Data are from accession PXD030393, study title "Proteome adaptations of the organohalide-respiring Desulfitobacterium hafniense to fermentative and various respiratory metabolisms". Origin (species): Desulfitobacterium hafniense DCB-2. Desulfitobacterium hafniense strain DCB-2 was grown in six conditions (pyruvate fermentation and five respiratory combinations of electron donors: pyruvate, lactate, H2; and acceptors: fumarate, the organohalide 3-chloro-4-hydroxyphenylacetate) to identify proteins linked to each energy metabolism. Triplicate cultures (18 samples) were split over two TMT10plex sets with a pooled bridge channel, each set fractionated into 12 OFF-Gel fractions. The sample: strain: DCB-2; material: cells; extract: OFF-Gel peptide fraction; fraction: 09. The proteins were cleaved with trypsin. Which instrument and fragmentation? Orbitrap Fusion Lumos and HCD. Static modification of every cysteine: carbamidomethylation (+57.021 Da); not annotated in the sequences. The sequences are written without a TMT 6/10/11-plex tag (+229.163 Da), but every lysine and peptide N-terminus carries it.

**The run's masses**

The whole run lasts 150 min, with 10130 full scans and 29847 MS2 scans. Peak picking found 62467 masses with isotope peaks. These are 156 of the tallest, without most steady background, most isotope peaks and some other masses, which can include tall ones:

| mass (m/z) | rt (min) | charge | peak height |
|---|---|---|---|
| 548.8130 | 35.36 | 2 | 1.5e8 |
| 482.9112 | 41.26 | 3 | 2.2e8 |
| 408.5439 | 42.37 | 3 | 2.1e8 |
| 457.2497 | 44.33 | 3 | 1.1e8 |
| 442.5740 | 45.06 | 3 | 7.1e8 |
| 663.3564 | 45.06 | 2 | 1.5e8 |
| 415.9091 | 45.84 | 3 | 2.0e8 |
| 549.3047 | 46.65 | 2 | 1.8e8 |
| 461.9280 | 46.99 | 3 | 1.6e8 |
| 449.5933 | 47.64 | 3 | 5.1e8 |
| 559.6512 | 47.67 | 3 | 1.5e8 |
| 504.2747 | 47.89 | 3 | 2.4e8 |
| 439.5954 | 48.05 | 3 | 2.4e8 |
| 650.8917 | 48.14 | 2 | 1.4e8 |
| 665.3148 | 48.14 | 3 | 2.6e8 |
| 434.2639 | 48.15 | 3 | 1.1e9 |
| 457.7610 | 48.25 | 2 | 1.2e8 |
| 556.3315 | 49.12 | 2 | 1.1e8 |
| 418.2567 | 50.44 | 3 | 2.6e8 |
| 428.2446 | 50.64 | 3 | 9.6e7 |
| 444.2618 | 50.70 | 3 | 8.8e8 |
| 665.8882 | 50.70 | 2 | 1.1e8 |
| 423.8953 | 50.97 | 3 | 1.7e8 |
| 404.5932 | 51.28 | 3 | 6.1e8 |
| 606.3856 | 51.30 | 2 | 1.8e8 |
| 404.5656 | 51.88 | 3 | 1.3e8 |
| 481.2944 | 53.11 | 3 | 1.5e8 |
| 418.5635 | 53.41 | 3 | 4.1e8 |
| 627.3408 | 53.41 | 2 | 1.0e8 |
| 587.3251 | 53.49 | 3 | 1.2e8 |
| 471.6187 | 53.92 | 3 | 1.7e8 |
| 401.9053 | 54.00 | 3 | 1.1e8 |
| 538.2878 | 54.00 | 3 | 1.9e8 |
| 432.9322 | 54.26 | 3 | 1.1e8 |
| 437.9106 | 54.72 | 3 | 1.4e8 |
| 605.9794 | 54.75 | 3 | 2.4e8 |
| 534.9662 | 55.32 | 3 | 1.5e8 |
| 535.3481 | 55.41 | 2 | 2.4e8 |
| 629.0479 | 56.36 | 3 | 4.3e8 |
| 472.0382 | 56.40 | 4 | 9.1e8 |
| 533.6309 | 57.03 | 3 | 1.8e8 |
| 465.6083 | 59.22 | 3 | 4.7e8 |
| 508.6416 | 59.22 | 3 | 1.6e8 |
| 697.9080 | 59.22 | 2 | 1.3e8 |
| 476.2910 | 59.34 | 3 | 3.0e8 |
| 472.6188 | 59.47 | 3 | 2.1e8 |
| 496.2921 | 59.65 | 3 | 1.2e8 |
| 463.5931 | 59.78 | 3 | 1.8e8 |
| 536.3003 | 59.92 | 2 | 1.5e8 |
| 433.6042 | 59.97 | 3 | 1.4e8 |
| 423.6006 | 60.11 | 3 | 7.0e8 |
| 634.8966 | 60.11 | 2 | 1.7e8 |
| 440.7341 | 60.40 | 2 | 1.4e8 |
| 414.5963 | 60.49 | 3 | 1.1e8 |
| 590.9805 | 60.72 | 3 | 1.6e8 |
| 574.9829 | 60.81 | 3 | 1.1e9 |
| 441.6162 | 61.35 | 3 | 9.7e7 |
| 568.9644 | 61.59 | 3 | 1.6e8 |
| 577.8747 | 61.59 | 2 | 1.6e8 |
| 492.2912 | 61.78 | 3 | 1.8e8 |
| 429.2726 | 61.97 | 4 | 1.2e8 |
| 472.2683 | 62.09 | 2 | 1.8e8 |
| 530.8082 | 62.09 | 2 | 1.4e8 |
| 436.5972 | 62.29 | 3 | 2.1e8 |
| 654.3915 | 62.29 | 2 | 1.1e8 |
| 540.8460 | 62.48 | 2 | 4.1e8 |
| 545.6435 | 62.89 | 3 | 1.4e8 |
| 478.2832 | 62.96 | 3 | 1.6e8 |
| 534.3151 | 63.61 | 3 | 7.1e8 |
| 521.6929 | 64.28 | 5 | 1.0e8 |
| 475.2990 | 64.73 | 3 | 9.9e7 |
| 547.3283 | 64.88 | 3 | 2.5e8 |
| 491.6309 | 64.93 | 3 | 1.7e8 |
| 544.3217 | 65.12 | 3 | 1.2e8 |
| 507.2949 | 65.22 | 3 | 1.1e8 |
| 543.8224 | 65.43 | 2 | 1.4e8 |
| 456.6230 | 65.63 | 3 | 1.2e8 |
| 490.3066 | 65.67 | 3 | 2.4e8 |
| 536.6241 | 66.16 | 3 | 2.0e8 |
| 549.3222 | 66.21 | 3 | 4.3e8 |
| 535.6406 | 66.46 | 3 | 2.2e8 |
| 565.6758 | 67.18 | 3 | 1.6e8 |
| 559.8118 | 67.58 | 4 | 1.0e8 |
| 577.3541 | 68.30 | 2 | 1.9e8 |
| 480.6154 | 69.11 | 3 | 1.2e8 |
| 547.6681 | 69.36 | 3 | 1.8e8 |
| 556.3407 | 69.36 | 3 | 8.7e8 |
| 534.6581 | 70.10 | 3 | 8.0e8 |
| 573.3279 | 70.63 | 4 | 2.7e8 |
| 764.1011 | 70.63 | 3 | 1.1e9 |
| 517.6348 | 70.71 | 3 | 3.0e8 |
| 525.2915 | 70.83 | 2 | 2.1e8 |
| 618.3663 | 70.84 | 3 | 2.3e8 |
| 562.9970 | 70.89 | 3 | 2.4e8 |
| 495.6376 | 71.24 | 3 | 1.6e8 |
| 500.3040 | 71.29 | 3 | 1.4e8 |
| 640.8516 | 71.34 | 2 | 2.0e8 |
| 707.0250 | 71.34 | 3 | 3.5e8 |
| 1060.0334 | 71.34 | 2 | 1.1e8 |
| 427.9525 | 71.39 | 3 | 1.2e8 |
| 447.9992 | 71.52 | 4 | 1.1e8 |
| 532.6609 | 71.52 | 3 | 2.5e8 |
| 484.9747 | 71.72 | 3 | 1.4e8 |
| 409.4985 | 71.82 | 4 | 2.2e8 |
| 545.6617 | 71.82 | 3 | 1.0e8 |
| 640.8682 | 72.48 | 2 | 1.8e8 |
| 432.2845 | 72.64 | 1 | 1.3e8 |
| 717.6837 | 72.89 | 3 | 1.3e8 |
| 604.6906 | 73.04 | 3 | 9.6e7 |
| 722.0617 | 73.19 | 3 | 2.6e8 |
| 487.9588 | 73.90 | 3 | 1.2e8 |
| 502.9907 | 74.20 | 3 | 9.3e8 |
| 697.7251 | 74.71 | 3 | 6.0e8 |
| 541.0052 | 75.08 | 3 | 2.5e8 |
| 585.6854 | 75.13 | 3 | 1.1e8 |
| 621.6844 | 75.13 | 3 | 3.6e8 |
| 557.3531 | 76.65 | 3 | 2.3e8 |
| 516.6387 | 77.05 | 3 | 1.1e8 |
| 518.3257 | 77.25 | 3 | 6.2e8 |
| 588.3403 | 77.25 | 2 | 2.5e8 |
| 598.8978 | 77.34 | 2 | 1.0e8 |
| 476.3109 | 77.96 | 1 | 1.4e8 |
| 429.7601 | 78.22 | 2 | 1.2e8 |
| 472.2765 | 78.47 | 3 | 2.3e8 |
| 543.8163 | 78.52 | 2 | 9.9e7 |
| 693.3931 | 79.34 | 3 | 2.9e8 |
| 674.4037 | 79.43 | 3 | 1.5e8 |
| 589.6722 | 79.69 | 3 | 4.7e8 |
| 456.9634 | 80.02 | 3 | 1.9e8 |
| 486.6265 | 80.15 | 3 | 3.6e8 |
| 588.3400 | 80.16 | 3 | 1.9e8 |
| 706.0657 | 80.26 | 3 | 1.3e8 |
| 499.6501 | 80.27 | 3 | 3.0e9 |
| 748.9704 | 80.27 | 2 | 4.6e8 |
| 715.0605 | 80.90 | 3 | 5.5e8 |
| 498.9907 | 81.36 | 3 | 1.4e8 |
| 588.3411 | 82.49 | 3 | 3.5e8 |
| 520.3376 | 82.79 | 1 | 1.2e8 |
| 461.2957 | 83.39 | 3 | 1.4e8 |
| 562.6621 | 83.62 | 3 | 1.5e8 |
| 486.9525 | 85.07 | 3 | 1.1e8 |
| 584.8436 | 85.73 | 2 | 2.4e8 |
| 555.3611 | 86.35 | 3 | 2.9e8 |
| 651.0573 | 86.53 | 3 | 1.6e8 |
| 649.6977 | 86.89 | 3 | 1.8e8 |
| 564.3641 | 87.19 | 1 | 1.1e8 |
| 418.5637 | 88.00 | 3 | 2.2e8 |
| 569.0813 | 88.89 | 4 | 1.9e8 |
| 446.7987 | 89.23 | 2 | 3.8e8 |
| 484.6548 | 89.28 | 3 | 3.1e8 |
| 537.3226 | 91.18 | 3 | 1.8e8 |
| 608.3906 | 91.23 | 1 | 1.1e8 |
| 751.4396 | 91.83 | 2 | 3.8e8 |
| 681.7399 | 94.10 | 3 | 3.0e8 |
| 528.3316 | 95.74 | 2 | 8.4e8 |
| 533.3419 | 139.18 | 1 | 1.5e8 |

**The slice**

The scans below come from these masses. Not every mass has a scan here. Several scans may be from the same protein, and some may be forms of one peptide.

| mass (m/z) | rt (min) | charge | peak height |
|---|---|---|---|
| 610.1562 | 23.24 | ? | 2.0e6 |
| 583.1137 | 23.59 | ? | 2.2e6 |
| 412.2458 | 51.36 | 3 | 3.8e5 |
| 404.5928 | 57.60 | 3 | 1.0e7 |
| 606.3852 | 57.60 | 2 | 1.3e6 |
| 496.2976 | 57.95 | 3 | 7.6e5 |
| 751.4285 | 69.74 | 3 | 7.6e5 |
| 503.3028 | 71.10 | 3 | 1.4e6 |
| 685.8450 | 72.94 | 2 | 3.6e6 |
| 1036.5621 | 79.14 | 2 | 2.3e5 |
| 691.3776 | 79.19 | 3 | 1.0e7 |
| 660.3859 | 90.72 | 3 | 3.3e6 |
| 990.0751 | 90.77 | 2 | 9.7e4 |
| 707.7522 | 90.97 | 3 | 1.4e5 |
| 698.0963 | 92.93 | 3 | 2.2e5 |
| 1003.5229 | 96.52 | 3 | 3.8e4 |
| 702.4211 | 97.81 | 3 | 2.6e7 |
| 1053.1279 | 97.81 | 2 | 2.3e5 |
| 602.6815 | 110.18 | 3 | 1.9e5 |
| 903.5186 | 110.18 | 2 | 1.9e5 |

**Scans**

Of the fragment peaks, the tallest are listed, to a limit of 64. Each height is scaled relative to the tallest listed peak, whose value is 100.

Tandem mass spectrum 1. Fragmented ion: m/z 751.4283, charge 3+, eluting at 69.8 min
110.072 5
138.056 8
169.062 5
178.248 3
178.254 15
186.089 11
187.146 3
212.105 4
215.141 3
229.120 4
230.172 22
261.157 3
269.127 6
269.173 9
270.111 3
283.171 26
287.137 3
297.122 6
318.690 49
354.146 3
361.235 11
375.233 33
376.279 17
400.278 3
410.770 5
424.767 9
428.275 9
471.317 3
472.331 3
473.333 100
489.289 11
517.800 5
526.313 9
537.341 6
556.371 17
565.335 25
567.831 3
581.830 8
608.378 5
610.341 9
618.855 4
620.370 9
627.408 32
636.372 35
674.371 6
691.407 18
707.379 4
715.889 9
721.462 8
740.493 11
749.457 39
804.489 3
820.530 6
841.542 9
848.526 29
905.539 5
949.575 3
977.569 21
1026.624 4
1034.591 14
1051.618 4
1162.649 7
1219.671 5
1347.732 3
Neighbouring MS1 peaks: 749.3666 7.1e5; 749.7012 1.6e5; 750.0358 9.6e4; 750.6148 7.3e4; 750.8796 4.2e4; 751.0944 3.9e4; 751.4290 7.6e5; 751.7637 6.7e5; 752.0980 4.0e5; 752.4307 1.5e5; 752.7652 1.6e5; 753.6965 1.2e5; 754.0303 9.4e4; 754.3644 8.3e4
Candidates, best first: {"PTHALVEGQGQTIAM[+15.9949]PK": "99%"}
From: Fumarylacetoacetate (FAA) hydrolase (Dhaf_1979, B8FRA4)
Fragment ions:
y2	473.333
b4(2+)	318.690
b5	749.457
b4	636.372
b5(2+)	375.233
y4-CH4SO	627.408
b6	848.526
b3(2+)	283.171
b3	565.335
tag ion	230.172
b7	977.569
y4	691.407
y1	376.279
y3-CH4SO	556.371
b8	1034.591
y5-CH4SO	740.493
b7(2+)	489.289
GQ internal	186.089
y3	620.370
b2	428.275
b10(2+)	610.341
y6-CH4SO	841.542
b6(2+)	424.767
b12-H2O(2+)	715.889
a5	721.462
b9(2+)	581.830
b9	1162.649
GQT-H2O internal	269.127
a6	820.530
a3	537.341
b11(2+)	674.371
b8(2+)	517.800
a4	608.378
b10	1219.671
y6	905.539
H immonium	110.072
VE internal	229.120
y8-CH4SO	1026.624
a7	949.575
TI-CO internal	187.146
a2	400.278
b11	1347.732
TI internal	215.141
y5	804.489
GQT internal	287.137

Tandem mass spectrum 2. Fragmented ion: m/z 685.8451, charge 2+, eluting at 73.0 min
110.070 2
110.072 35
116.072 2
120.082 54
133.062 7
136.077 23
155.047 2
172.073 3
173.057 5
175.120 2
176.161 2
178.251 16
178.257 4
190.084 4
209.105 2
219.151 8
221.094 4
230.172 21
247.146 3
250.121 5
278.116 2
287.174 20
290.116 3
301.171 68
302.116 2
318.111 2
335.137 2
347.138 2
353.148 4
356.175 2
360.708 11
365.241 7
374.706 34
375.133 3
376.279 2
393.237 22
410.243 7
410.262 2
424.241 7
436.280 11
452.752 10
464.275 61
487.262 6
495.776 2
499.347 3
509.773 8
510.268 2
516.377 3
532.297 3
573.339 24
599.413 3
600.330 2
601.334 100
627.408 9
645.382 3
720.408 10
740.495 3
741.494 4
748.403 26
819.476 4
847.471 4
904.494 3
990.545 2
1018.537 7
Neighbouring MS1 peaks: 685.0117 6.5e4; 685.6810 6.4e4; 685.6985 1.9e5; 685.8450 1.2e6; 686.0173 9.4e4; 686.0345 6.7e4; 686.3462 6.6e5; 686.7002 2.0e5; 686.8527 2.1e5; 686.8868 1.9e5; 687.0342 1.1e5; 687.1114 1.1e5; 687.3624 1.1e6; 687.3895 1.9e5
Candidates, best first: {"YAHFVGNYGN": "99%"}
From: Hydroxylamine reductase (hcp, B8FWP2)
Fragment ions:
b3	601.334
b2	464.275
F immonium	120.082
H immonium	110.072
b4	748.403
a3	573.339
Y immonium	136.077
b1	393.237
tag ion	230.172
a2	436.280
a4	720.408
b6(2+)	452.752
FV-CO internal	219.151
b7(2+)	509.773
y1	133.062
b5(2+)	424.241
a1	365.241
b7	1018.537
y2-NH3	173.057
NY-CO internal	250.121
y3	353.148
a5	819.476
b5	847.471
y2	190.084
YG internal	221.094
b6	904.494
y2-H2O	172.073
FV internal	247.146
NY internal	278.116
AH internal	209.105
a7	990.545
y3-H2O	335.137
AHF internal	356.175

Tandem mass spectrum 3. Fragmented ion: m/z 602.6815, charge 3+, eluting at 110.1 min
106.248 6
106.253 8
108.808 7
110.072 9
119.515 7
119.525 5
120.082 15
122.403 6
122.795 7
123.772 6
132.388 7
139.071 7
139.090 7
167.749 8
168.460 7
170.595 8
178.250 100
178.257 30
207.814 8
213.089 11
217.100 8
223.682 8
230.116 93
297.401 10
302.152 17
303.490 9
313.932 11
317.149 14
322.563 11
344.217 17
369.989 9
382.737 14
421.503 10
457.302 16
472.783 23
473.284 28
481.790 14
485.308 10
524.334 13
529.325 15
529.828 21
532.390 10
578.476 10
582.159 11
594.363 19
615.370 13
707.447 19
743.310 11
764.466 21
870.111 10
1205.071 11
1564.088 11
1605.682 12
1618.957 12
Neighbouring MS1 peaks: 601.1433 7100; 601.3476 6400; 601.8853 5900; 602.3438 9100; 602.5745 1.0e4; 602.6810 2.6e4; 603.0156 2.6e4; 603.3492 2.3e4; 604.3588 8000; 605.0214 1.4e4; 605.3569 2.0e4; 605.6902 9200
Candidates, best first: {"NIHLGPTLPGFLSPN": "99%"}
From: Hydroxylamine reductase (hcp, B8FWP2)
Fragment ions:
y2	230.116
b7-H2O(2+)	472.783
b5	764.466
b4	707.447
b3	594.363
b1	344.217
PGF internal	302.152
b2	457.302
b8-H2O(2+)	529.325
F immonium	120.082
y3	317.149
b5(2+)	382.737
b7(2+)	481.790
b10(2+)	615.370
y2-NH3	213.089
H immonium	110.072

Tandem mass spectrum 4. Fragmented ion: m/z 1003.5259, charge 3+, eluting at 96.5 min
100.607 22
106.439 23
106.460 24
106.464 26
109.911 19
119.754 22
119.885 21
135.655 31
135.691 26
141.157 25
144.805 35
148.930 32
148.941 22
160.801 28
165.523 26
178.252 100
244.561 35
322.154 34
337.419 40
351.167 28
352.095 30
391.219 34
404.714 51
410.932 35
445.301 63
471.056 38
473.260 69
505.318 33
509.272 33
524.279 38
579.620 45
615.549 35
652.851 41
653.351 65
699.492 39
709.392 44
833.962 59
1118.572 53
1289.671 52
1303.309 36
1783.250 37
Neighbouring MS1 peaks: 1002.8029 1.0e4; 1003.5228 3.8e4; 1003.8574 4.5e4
Candidates, best first: no peptide assigned

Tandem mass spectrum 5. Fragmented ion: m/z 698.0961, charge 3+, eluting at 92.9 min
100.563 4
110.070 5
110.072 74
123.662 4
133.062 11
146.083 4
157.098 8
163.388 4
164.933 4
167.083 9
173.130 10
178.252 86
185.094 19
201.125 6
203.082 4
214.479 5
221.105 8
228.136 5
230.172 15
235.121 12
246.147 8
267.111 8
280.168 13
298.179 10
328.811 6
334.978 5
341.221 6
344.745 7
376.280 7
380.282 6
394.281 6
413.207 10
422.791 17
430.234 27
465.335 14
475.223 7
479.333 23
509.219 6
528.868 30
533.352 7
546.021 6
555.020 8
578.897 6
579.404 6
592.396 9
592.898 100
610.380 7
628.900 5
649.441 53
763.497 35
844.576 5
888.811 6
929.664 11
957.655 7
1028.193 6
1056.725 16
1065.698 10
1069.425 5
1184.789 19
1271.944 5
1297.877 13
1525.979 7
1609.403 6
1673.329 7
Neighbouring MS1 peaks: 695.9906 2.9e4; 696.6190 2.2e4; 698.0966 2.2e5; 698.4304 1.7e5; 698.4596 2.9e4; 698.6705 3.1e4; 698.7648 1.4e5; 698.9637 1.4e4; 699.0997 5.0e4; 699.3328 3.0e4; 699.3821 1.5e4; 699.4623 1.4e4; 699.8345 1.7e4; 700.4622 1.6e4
Candidates, best first: {"KTVGIVQIVEHPSLN": "99%"}
From: ABC transporter substrate-binding protein (Dhaf_4553, B8FWQ6)
Fragment ions:
b7(2+)	592.898
H immonium	110.072
b8(2+)	649.441
b10(2+)	763.497
b6(2+)	528.868
y4	430.234
b5(2+)	479.333
PS internal	185.094
b7	1184.789
b4(2+)	422.791
b6	1056.725
tag ion	230.172
b8	1297.877
PSL-H2O internal	280.168
HP internal	235.121
y1	133.062
a5	929.664
y4-NH3	413.207
TV-CO internal	173.130
PSL internal	298.179
PS-H2O internal	167.083
y2	246.147
EH internal	267.111
VG internal	157.098
b2(2+)	344.745
b5	957.655
b10	1525.979
b3(2+)	394.281
TV internal	201.125
IVQ internal	341.221
y2-H2O	228.136
b4	844.576

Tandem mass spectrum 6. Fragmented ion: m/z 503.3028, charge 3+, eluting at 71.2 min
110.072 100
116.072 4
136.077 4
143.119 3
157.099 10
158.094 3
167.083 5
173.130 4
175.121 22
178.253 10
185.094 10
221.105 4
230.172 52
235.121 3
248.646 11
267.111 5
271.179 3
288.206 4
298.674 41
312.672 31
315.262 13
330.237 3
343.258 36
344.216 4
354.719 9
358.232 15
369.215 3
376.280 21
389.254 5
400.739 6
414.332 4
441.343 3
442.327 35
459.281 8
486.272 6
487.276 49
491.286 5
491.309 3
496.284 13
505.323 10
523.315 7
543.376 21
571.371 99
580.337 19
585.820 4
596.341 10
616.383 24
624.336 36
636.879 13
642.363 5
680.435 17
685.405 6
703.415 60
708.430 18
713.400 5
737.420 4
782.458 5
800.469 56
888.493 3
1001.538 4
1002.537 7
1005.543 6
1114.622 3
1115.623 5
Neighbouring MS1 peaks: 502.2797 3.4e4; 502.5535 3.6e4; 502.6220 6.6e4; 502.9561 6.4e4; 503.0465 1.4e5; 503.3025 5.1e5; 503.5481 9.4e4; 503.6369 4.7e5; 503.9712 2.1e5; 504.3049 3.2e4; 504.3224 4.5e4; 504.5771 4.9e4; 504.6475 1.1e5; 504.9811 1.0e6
Candidates, best first: {"IVEHPSLNTIR": "99%"}
From: ABC transporter substrate-binding protein (Dhaf_4553, B8FWQ6)
Fragment ions:
H immonium	110.072
b3	571.371
y6	703.415
y7	800.469
tag ion	230.172
b1	343.258
b2	442.327
y5	616.383
y1	175.121
a3	543.376
b4	708.430
a4	680.435
a1	315.262
PS-CO internal	157.099
PS internal	185.094
b4(2+)	354.719
y7(2+)	400.739
y4-NH3	486.272
y6-H2O	685.405
y3	389.254
EH internal	267.111
PS-H2O internal	167.083
y7-H2O	782.458
a2	414.332
y2	288.206
y2-NH3	271.179
y1-NH3	158.094
HP internal	235.121

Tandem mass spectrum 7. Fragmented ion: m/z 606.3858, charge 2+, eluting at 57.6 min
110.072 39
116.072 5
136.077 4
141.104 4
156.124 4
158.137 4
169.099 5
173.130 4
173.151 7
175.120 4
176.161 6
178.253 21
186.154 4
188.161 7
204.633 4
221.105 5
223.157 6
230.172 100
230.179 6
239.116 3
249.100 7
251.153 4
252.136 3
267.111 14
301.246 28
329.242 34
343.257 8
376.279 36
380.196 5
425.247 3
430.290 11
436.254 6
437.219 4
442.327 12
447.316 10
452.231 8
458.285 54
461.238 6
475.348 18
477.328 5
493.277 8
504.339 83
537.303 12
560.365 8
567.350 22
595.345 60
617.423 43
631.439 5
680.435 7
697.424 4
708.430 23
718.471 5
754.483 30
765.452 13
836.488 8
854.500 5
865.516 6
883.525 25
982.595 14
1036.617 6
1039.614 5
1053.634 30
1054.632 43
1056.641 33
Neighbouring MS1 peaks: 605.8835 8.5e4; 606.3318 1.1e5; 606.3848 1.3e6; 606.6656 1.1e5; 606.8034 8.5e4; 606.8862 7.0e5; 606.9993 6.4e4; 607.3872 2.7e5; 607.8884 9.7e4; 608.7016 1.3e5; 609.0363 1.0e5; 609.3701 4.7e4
Candidates, best first: {"VEHIGAK": "99%"}
From: CRISPR-associated endoribonuclease Cas2 (cas2, B8FSL2)
Fragment ions:
tag ion	230.172
y3	504.339
b3	595.345
b2	458.285
y4	617.423
H immonium	110.072
y1	376.279
b1	329.242
y5	754.483
a1	301.246
y6	883.525
b4	708.430
a3	567.350
EH internal	267.111
b5	765.452
a2	430.290
y2	447.316
b6	836.488
a4	680.435
EH-H2O internal	249.100
HI-CO internal	223.157
y6-H2O	865.516
EHI internal	380.196
HI internal	251.153
EHIG internal	437.219
EH-CO internal	239.116

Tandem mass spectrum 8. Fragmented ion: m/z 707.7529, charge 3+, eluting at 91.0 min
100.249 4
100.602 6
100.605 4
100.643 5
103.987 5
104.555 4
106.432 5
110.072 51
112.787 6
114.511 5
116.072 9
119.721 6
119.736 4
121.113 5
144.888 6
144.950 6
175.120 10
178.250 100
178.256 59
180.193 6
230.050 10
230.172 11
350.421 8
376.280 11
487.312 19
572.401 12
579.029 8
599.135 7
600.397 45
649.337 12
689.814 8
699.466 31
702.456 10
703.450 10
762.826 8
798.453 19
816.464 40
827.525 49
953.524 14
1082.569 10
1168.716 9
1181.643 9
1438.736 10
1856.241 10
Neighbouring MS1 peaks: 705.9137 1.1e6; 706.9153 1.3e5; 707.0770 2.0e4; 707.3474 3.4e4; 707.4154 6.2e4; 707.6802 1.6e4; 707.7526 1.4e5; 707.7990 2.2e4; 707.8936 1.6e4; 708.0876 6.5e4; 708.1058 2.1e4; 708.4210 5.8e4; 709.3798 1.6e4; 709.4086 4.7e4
Candidates, best first: {"TVGIVQIVEHP[+15.9949]SLNTIR": "70%", "other": "30%"}
From: ABC transporter substrate-binding protein (Dhaf_4553, B8FWQ6), if the peptide is right
Fragment ions:
H immonium	110.072
b6	827.525
b4	600.397
y7	816.464
b5	699.466
b3	487.312
y7-H2O	798.453
y8	953.524
a4	572.401
tag ion	230.172
y9	1082.569
y1	175.120
b9	1168.716
y10	1181.643

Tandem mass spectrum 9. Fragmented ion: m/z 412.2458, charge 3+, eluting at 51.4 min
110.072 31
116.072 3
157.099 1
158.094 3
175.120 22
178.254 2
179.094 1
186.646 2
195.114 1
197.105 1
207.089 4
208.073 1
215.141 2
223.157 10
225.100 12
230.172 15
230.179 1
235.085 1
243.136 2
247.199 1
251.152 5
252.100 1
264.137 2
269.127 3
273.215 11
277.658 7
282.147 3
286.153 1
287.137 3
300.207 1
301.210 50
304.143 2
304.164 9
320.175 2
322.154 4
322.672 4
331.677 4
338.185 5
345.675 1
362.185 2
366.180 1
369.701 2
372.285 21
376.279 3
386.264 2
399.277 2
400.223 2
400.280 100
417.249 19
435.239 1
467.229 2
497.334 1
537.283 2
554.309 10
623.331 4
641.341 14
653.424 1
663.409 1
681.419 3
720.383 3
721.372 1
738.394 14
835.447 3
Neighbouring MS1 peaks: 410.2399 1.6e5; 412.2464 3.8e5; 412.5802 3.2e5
Candidates, best first: {"AVPPSHIER": "99%"}
From: Polysulphide reductase NrfD (Dhaf_4619, B8FXL9)
Fragment ions:
b2	400.280
b1	301.210
H immonium	110.072
y1	175.120
a2	372.285
y3	417.249
tag ion	230.172
y6	738.394
y5	641.341
SH internal	225.100
a1	273.215
y4	554.309
HI-CO internal	223.157
y2	304.164
y4(2+)	277.658
HI internal	251.152
SHI internal	338.185
PSH internal	322.154
SH-H2O internal	207.089
y5-H2O	623.331
y2-NH3	287.137
y1-NH3	158.094
b5	681.419
PPS internal	282.147
y6-H2O	720.383
y7	835.447
y4-NH3	537.283
PSH-H2O internal	304.143
y3-NH3	400.223
IE internal	243.136
y6(2+)	369.701
SHI-H2O internal	320.175
IE-CO internal	215.141
SHIE internal	467.229
PPS-H2O internal	264.137
b3	497.334
SH-CO internal	197.105
b5-H2O	663.409
PSHI internal	435.239
y2-H2O	286.153
PP internal	195.114
y6-NH3	721.372
a5	653.424

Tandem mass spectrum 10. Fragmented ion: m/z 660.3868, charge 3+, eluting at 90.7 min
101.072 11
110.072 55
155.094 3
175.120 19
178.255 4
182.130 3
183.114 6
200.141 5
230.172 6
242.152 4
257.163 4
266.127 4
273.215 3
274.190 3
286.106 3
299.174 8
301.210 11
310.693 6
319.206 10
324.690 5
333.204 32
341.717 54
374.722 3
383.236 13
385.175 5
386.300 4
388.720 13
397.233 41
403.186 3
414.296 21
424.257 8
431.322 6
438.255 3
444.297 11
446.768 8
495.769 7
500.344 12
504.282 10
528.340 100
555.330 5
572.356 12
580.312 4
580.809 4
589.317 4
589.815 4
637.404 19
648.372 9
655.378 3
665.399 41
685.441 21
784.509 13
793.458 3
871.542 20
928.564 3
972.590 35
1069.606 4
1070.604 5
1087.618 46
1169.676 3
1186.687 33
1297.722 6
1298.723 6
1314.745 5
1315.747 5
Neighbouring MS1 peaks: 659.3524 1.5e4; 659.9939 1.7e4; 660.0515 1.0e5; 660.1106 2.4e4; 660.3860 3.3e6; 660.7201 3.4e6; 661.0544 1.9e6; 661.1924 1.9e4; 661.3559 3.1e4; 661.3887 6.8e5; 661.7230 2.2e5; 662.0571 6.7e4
Candidates, best first: {"ALNHQVDTSVLQGLVR": "99%"}
From: Polysulphide reductase NrfD (Dhaf_4619, B8FXL9)
Fragment ions:
b3	528.340
H immonium	110.072
y10	1087.618
b5(2+)	397.233
b4	665.399
y9	972.590
y11	1186.687
b4(2+)	333.204
b2	414.296
y6	685.441
y8	871.542
y1	175.120
a4	637.404
y7	784.509
b5-NH3(2+)	388.720
a3	500.344
y5	572.356
Q immonium	101.072
b1	301.210
y4	444.297
b7(2+)	504.282
b4-NH3	648.372
LQG internal	299.174
b6(2+)	446.768
b7-NH3(2+)	495.769
tag ion	230.172
y12-NH3 M+1	1298.723
y12-NH3	1297.722
y12 M+1	1315.747
y5-NH3	555.330
y12	1314.745
b4-NH3(2+)	324.690
y10-H2O M+1	1070.604
y2-NH3	257.163
a2	386.300
HQ internal	266.127
LQ internal	242.152
b9-H2O(2+) M+1	589.815
b9-H2O(2+)	589.317
y10-H2O	1069.606
b5	793.458
VDTS internal	403.186
a1	273.215
b6-NH3(2+)	438.255
y2	274.190

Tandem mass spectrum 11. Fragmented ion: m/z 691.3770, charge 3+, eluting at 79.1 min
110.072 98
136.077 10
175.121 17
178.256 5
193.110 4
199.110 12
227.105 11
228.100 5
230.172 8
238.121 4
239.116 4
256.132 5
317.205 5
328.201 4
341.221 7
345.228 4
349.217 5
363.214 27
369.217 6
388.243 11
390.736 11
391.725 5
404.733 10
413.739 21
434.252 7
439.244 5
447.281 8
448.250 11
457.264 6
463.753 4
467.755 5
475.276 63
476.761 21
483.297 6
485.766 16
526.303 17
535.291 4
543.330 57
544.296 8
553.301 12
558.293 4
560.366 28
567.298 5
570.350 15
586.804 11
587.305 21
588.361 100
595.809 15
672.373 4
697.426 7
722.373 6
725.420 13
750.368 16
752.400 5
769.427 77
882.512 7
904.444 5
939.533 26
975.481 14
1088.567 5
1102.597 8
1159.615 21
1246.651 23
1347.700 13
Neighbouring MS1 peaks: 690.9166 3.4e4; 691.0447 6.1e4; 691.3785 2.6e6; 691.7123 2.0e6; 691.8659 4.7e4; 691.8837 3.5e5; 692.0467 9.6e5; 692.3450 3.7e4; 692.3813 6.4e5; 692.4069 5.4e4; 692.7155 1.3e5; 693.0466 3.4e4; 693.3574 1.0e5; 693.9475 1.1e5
Candidates, best first: {"SASLHTSGYGLPEPTGLR": "99%"}
From: Uncharacterized protein (Dhaf_1376, B8G2B4)
Fragment ions:
b4	588.361
H immonium	110.072
y7	769.427
b3	475.276
y5	543.330
a4	560.366
b5(2+)	363.214
y9	939.533
y12	1246.651
b8-H2O(2+)	476.761
b6(2+)	413.739
y11	1159.615
y5-NH3	526.303
y1	175.121
b8(2+)	485.766
b4-H2O	570.350
b10(2+)	595.809
b5	725.420
y13	1347.700
PT internal	199.110
PE internal	227.105
b2	388.243
b7-H2O(2+)	448.250
b10-H2O(2+)	586.804
b6-H2O(2+)	404.733
Y immonium	136.077
y10	1102.597
tag ion	230.172
a3	447.281
a5	697.426
y8	882.512
b3-H2O	457.264
PTGL internal	369.217
y7-NH3	752.400
PTG internal	256.132
b9(2+)	567.298
b1	317.205
b9-H2O(2+)	558.293
HT internal	239.116
y6	672.373
y3-NH3	328.201
PTG-H2O internal	238.121
y3	345.228

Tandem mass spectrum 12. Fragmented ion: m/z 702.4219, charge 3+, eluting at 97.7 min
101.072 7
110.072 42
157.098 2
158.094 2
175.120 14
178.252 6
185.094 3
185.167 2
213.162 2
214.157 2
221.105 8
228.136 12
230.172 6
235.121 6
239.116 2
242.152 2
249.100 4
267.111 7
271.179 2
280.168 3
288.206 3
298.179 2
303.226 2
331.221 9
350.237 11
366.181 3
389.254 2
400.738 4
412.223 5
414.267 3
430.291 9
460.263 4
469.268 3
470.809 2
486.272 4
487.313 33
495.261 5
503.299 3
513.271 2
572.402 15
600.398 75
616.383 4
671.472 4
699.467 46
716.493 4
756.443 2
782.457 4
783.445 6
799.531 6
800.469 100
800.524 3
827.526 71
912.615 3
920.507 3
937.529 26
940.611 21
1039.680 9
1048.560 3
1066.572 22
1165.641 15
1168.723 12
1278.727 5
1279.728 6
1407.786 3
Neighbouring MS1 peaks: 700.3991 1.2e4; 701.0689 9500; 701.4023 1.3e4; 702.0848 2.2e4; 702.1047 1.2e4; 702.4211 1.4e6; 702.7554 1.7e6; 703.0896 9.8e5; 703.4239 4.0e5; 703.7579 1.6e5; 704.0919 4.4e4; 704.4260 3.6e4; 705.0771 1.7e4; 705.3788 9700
Relative to scan 6, the neutral mass is about 597.36 Da heavier. Shared peaks include scan 6's y1, y2, y3, y5, y7 and y7(2+). Shifted by that mass: scan 6's b1 to 940.611 (b7 here), b2 to 1039.680 (b8 here), b3 to 1168.723 (b9 here).
Candidates, best first: {"TVGIVQIVEHPSLNTIR": "99%"}
From: ABC transporter substrate-binding protein (Dhaf_4553, B8FWQ6)
Fragment ions:
y7	800.469
b4	600.398
b6	827.526
b5	699.467
H immonium	110.072
b3	487.313
y8	937.529
y9	1066.572
b7	940.611
y10	1165.641
a4	572.402
y1	175.120
VQ internal	228.136
b9	1168.723
b8	1039.680
b2	430.291
b1	331.221
EH internal	267.111
Q immonium	101.072
y11 M+1	1279.728
HP internal	235.121
y7-NH3	783.445
tag ion	230.172
a6	799.531
y11	1278.727
PSLN internal	412.223
y8-H2O(2+)	460.263
EH-H2O internal	249.100
y5	616.383
y4-NH3	486.272
y7-H2O	782.457
a5	671.472
y7(2+)	400.738
y9-H2O	1048.560
y8(2+)	469.268
y2	288.206
y4	503.299
PSL-H2O internal	280.168
a7	912.615
y8-NH3	920.507
VEH internal	366.181
PS internal	185.094
PSLNT internal	513.271
y1-NH3	158.094
IV-CO internal	185.167
y3	389.254
QI-CO internal	214.157
a1	303.226
EH-CO internal	239.116
PSL internal	298.179
IV internal	213.162
y2-NH3	271.179
QI internal	242.152
VG internal	157.098

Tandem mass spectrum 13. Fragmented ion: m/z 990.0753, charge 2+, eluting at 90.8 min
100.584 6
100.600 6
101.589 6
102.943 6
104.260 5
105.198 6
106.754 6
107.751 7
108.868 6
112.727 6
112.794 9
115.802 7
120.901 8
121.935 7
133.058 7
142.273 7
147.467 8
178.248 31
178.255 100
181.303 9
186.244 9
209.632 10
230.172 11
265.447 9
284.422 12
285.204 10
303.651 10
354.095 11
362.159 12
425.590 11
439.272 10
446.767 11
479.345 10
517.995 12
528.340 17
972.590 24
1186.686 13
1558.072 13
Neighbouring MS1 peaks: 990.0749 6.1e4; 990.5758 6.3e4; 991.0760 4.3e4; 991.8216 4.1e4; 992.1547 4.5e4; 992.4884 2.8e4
Same neutral mass as scan 10, in a different charge state and at about the same time. Shared peaks include that scan's b3, y9 and y11.
Candidates, best first: {"ALNHQVDTSVLQGLVR": "60%", "other": "40%"}
From: Polysulphide reductase NrfD (Dhaf_4619, B8FXL9), if the peptide is right
Fragment ions:
y9	972.590
b3	528.340
y11	1186.686
tag ion	230.172

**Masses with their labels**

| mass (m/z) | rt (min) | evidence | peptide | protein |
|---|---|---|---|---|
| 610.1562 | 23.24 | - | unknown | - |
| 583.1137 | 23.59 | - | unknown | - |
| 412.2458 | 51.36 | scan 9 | AVPPSHIER | Polysulphide reductase NrfD (B8FXL9) |
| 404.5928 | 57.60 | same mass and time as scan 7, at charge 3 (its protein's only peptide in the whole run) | VEHIGAK | cas2 (rests on one peptide) |
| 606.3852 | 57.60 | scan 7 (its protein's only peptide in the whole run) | VEHIGAK | cas2 (rests on one peptide) |
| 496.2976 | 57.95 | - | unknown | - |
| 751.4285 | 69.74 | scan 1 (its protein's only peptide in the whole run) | PTHALVEGQGQTIAM[+15.9949]PK | Fumarylacetoacetate (FAA) hydrolase (B8FRA4) (rests on one peptide) |
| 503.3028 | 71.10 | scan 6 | IVEHPSLNTIR | ABC transporter substrate-binding protein (B8FWQ6) |
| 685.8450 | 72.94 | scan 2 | YAHFVGNYGN | hcp |
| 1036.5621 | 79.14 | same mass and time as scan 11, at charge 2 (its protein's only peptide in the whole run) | SASLHTSGYGLPEPTGLR | Uncharacterized protein (B8G2B4) (rests on one peptide) |
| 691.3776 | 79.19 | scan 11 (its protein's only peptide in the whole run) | SASLHTSGYGLPEPTGLR | Uncharacterized protein (B8G2B4) (rests on one peptide) |
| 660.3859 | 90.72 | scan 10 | ALNHQVDTSVLQGLVR | Polysulphide reductase NrfD (B8FXL9) |
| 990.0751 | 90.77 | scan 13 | ALNHQVDTSVLQGLVR (uncertain) | Polysulphide reductase NrfD (B8FXL9), if the peptide is right |
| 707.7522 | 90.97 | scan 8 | TVGIVQIVEHP[+15.9949]SLNTIR (uncertain) | ABC transporter substrate-binding protein (B8FWQ6), if the peptide is right |
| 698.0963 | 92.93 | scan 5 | KTVGIVQIVEHPSLN | ABC transporter substrate-binding protein (B8FWQ6) |
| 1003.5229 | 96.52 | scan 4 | unknown | - |
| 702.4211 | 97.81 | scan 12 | TVGIVQIVEHPSLNTIR | ABC transporter substrate-binding protein (B8FWQ6) |
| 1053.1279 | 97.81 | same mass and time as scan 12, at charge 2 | TVGIVQIVEHPSLNTIR | ABC transporter substrate-binding protein (B8FWQ6) |
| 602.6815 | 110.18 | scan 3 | NIHLGPTLPGFLSPN | hcp |
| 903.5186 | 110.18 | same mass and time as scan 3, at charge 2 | NIHLGPTLPGFLSPN | hcp |

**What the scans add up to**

- Scans 2 and 3: 2 peptides of Hydroxylamine reductase (hcp, B8FWP2). These scans cover residues 280-289 and 508-522 of its 549 residues.
- Scans 5, 6 and 12: 3 peptides of ABC transporter substrate-binding protein (Dhaf_4553, B8FWQ6). These scans cover residues 34-51 of its 329 residues. Scan 8 may belong here too.
- Scans 9 and 10: 2 peptides of Polysulphide reductase NrfD (Dhaf_4619, B8FXL9). These scans cover residues 240-255 and 404-412 of its 416 residues. Scan 13 may belong here too.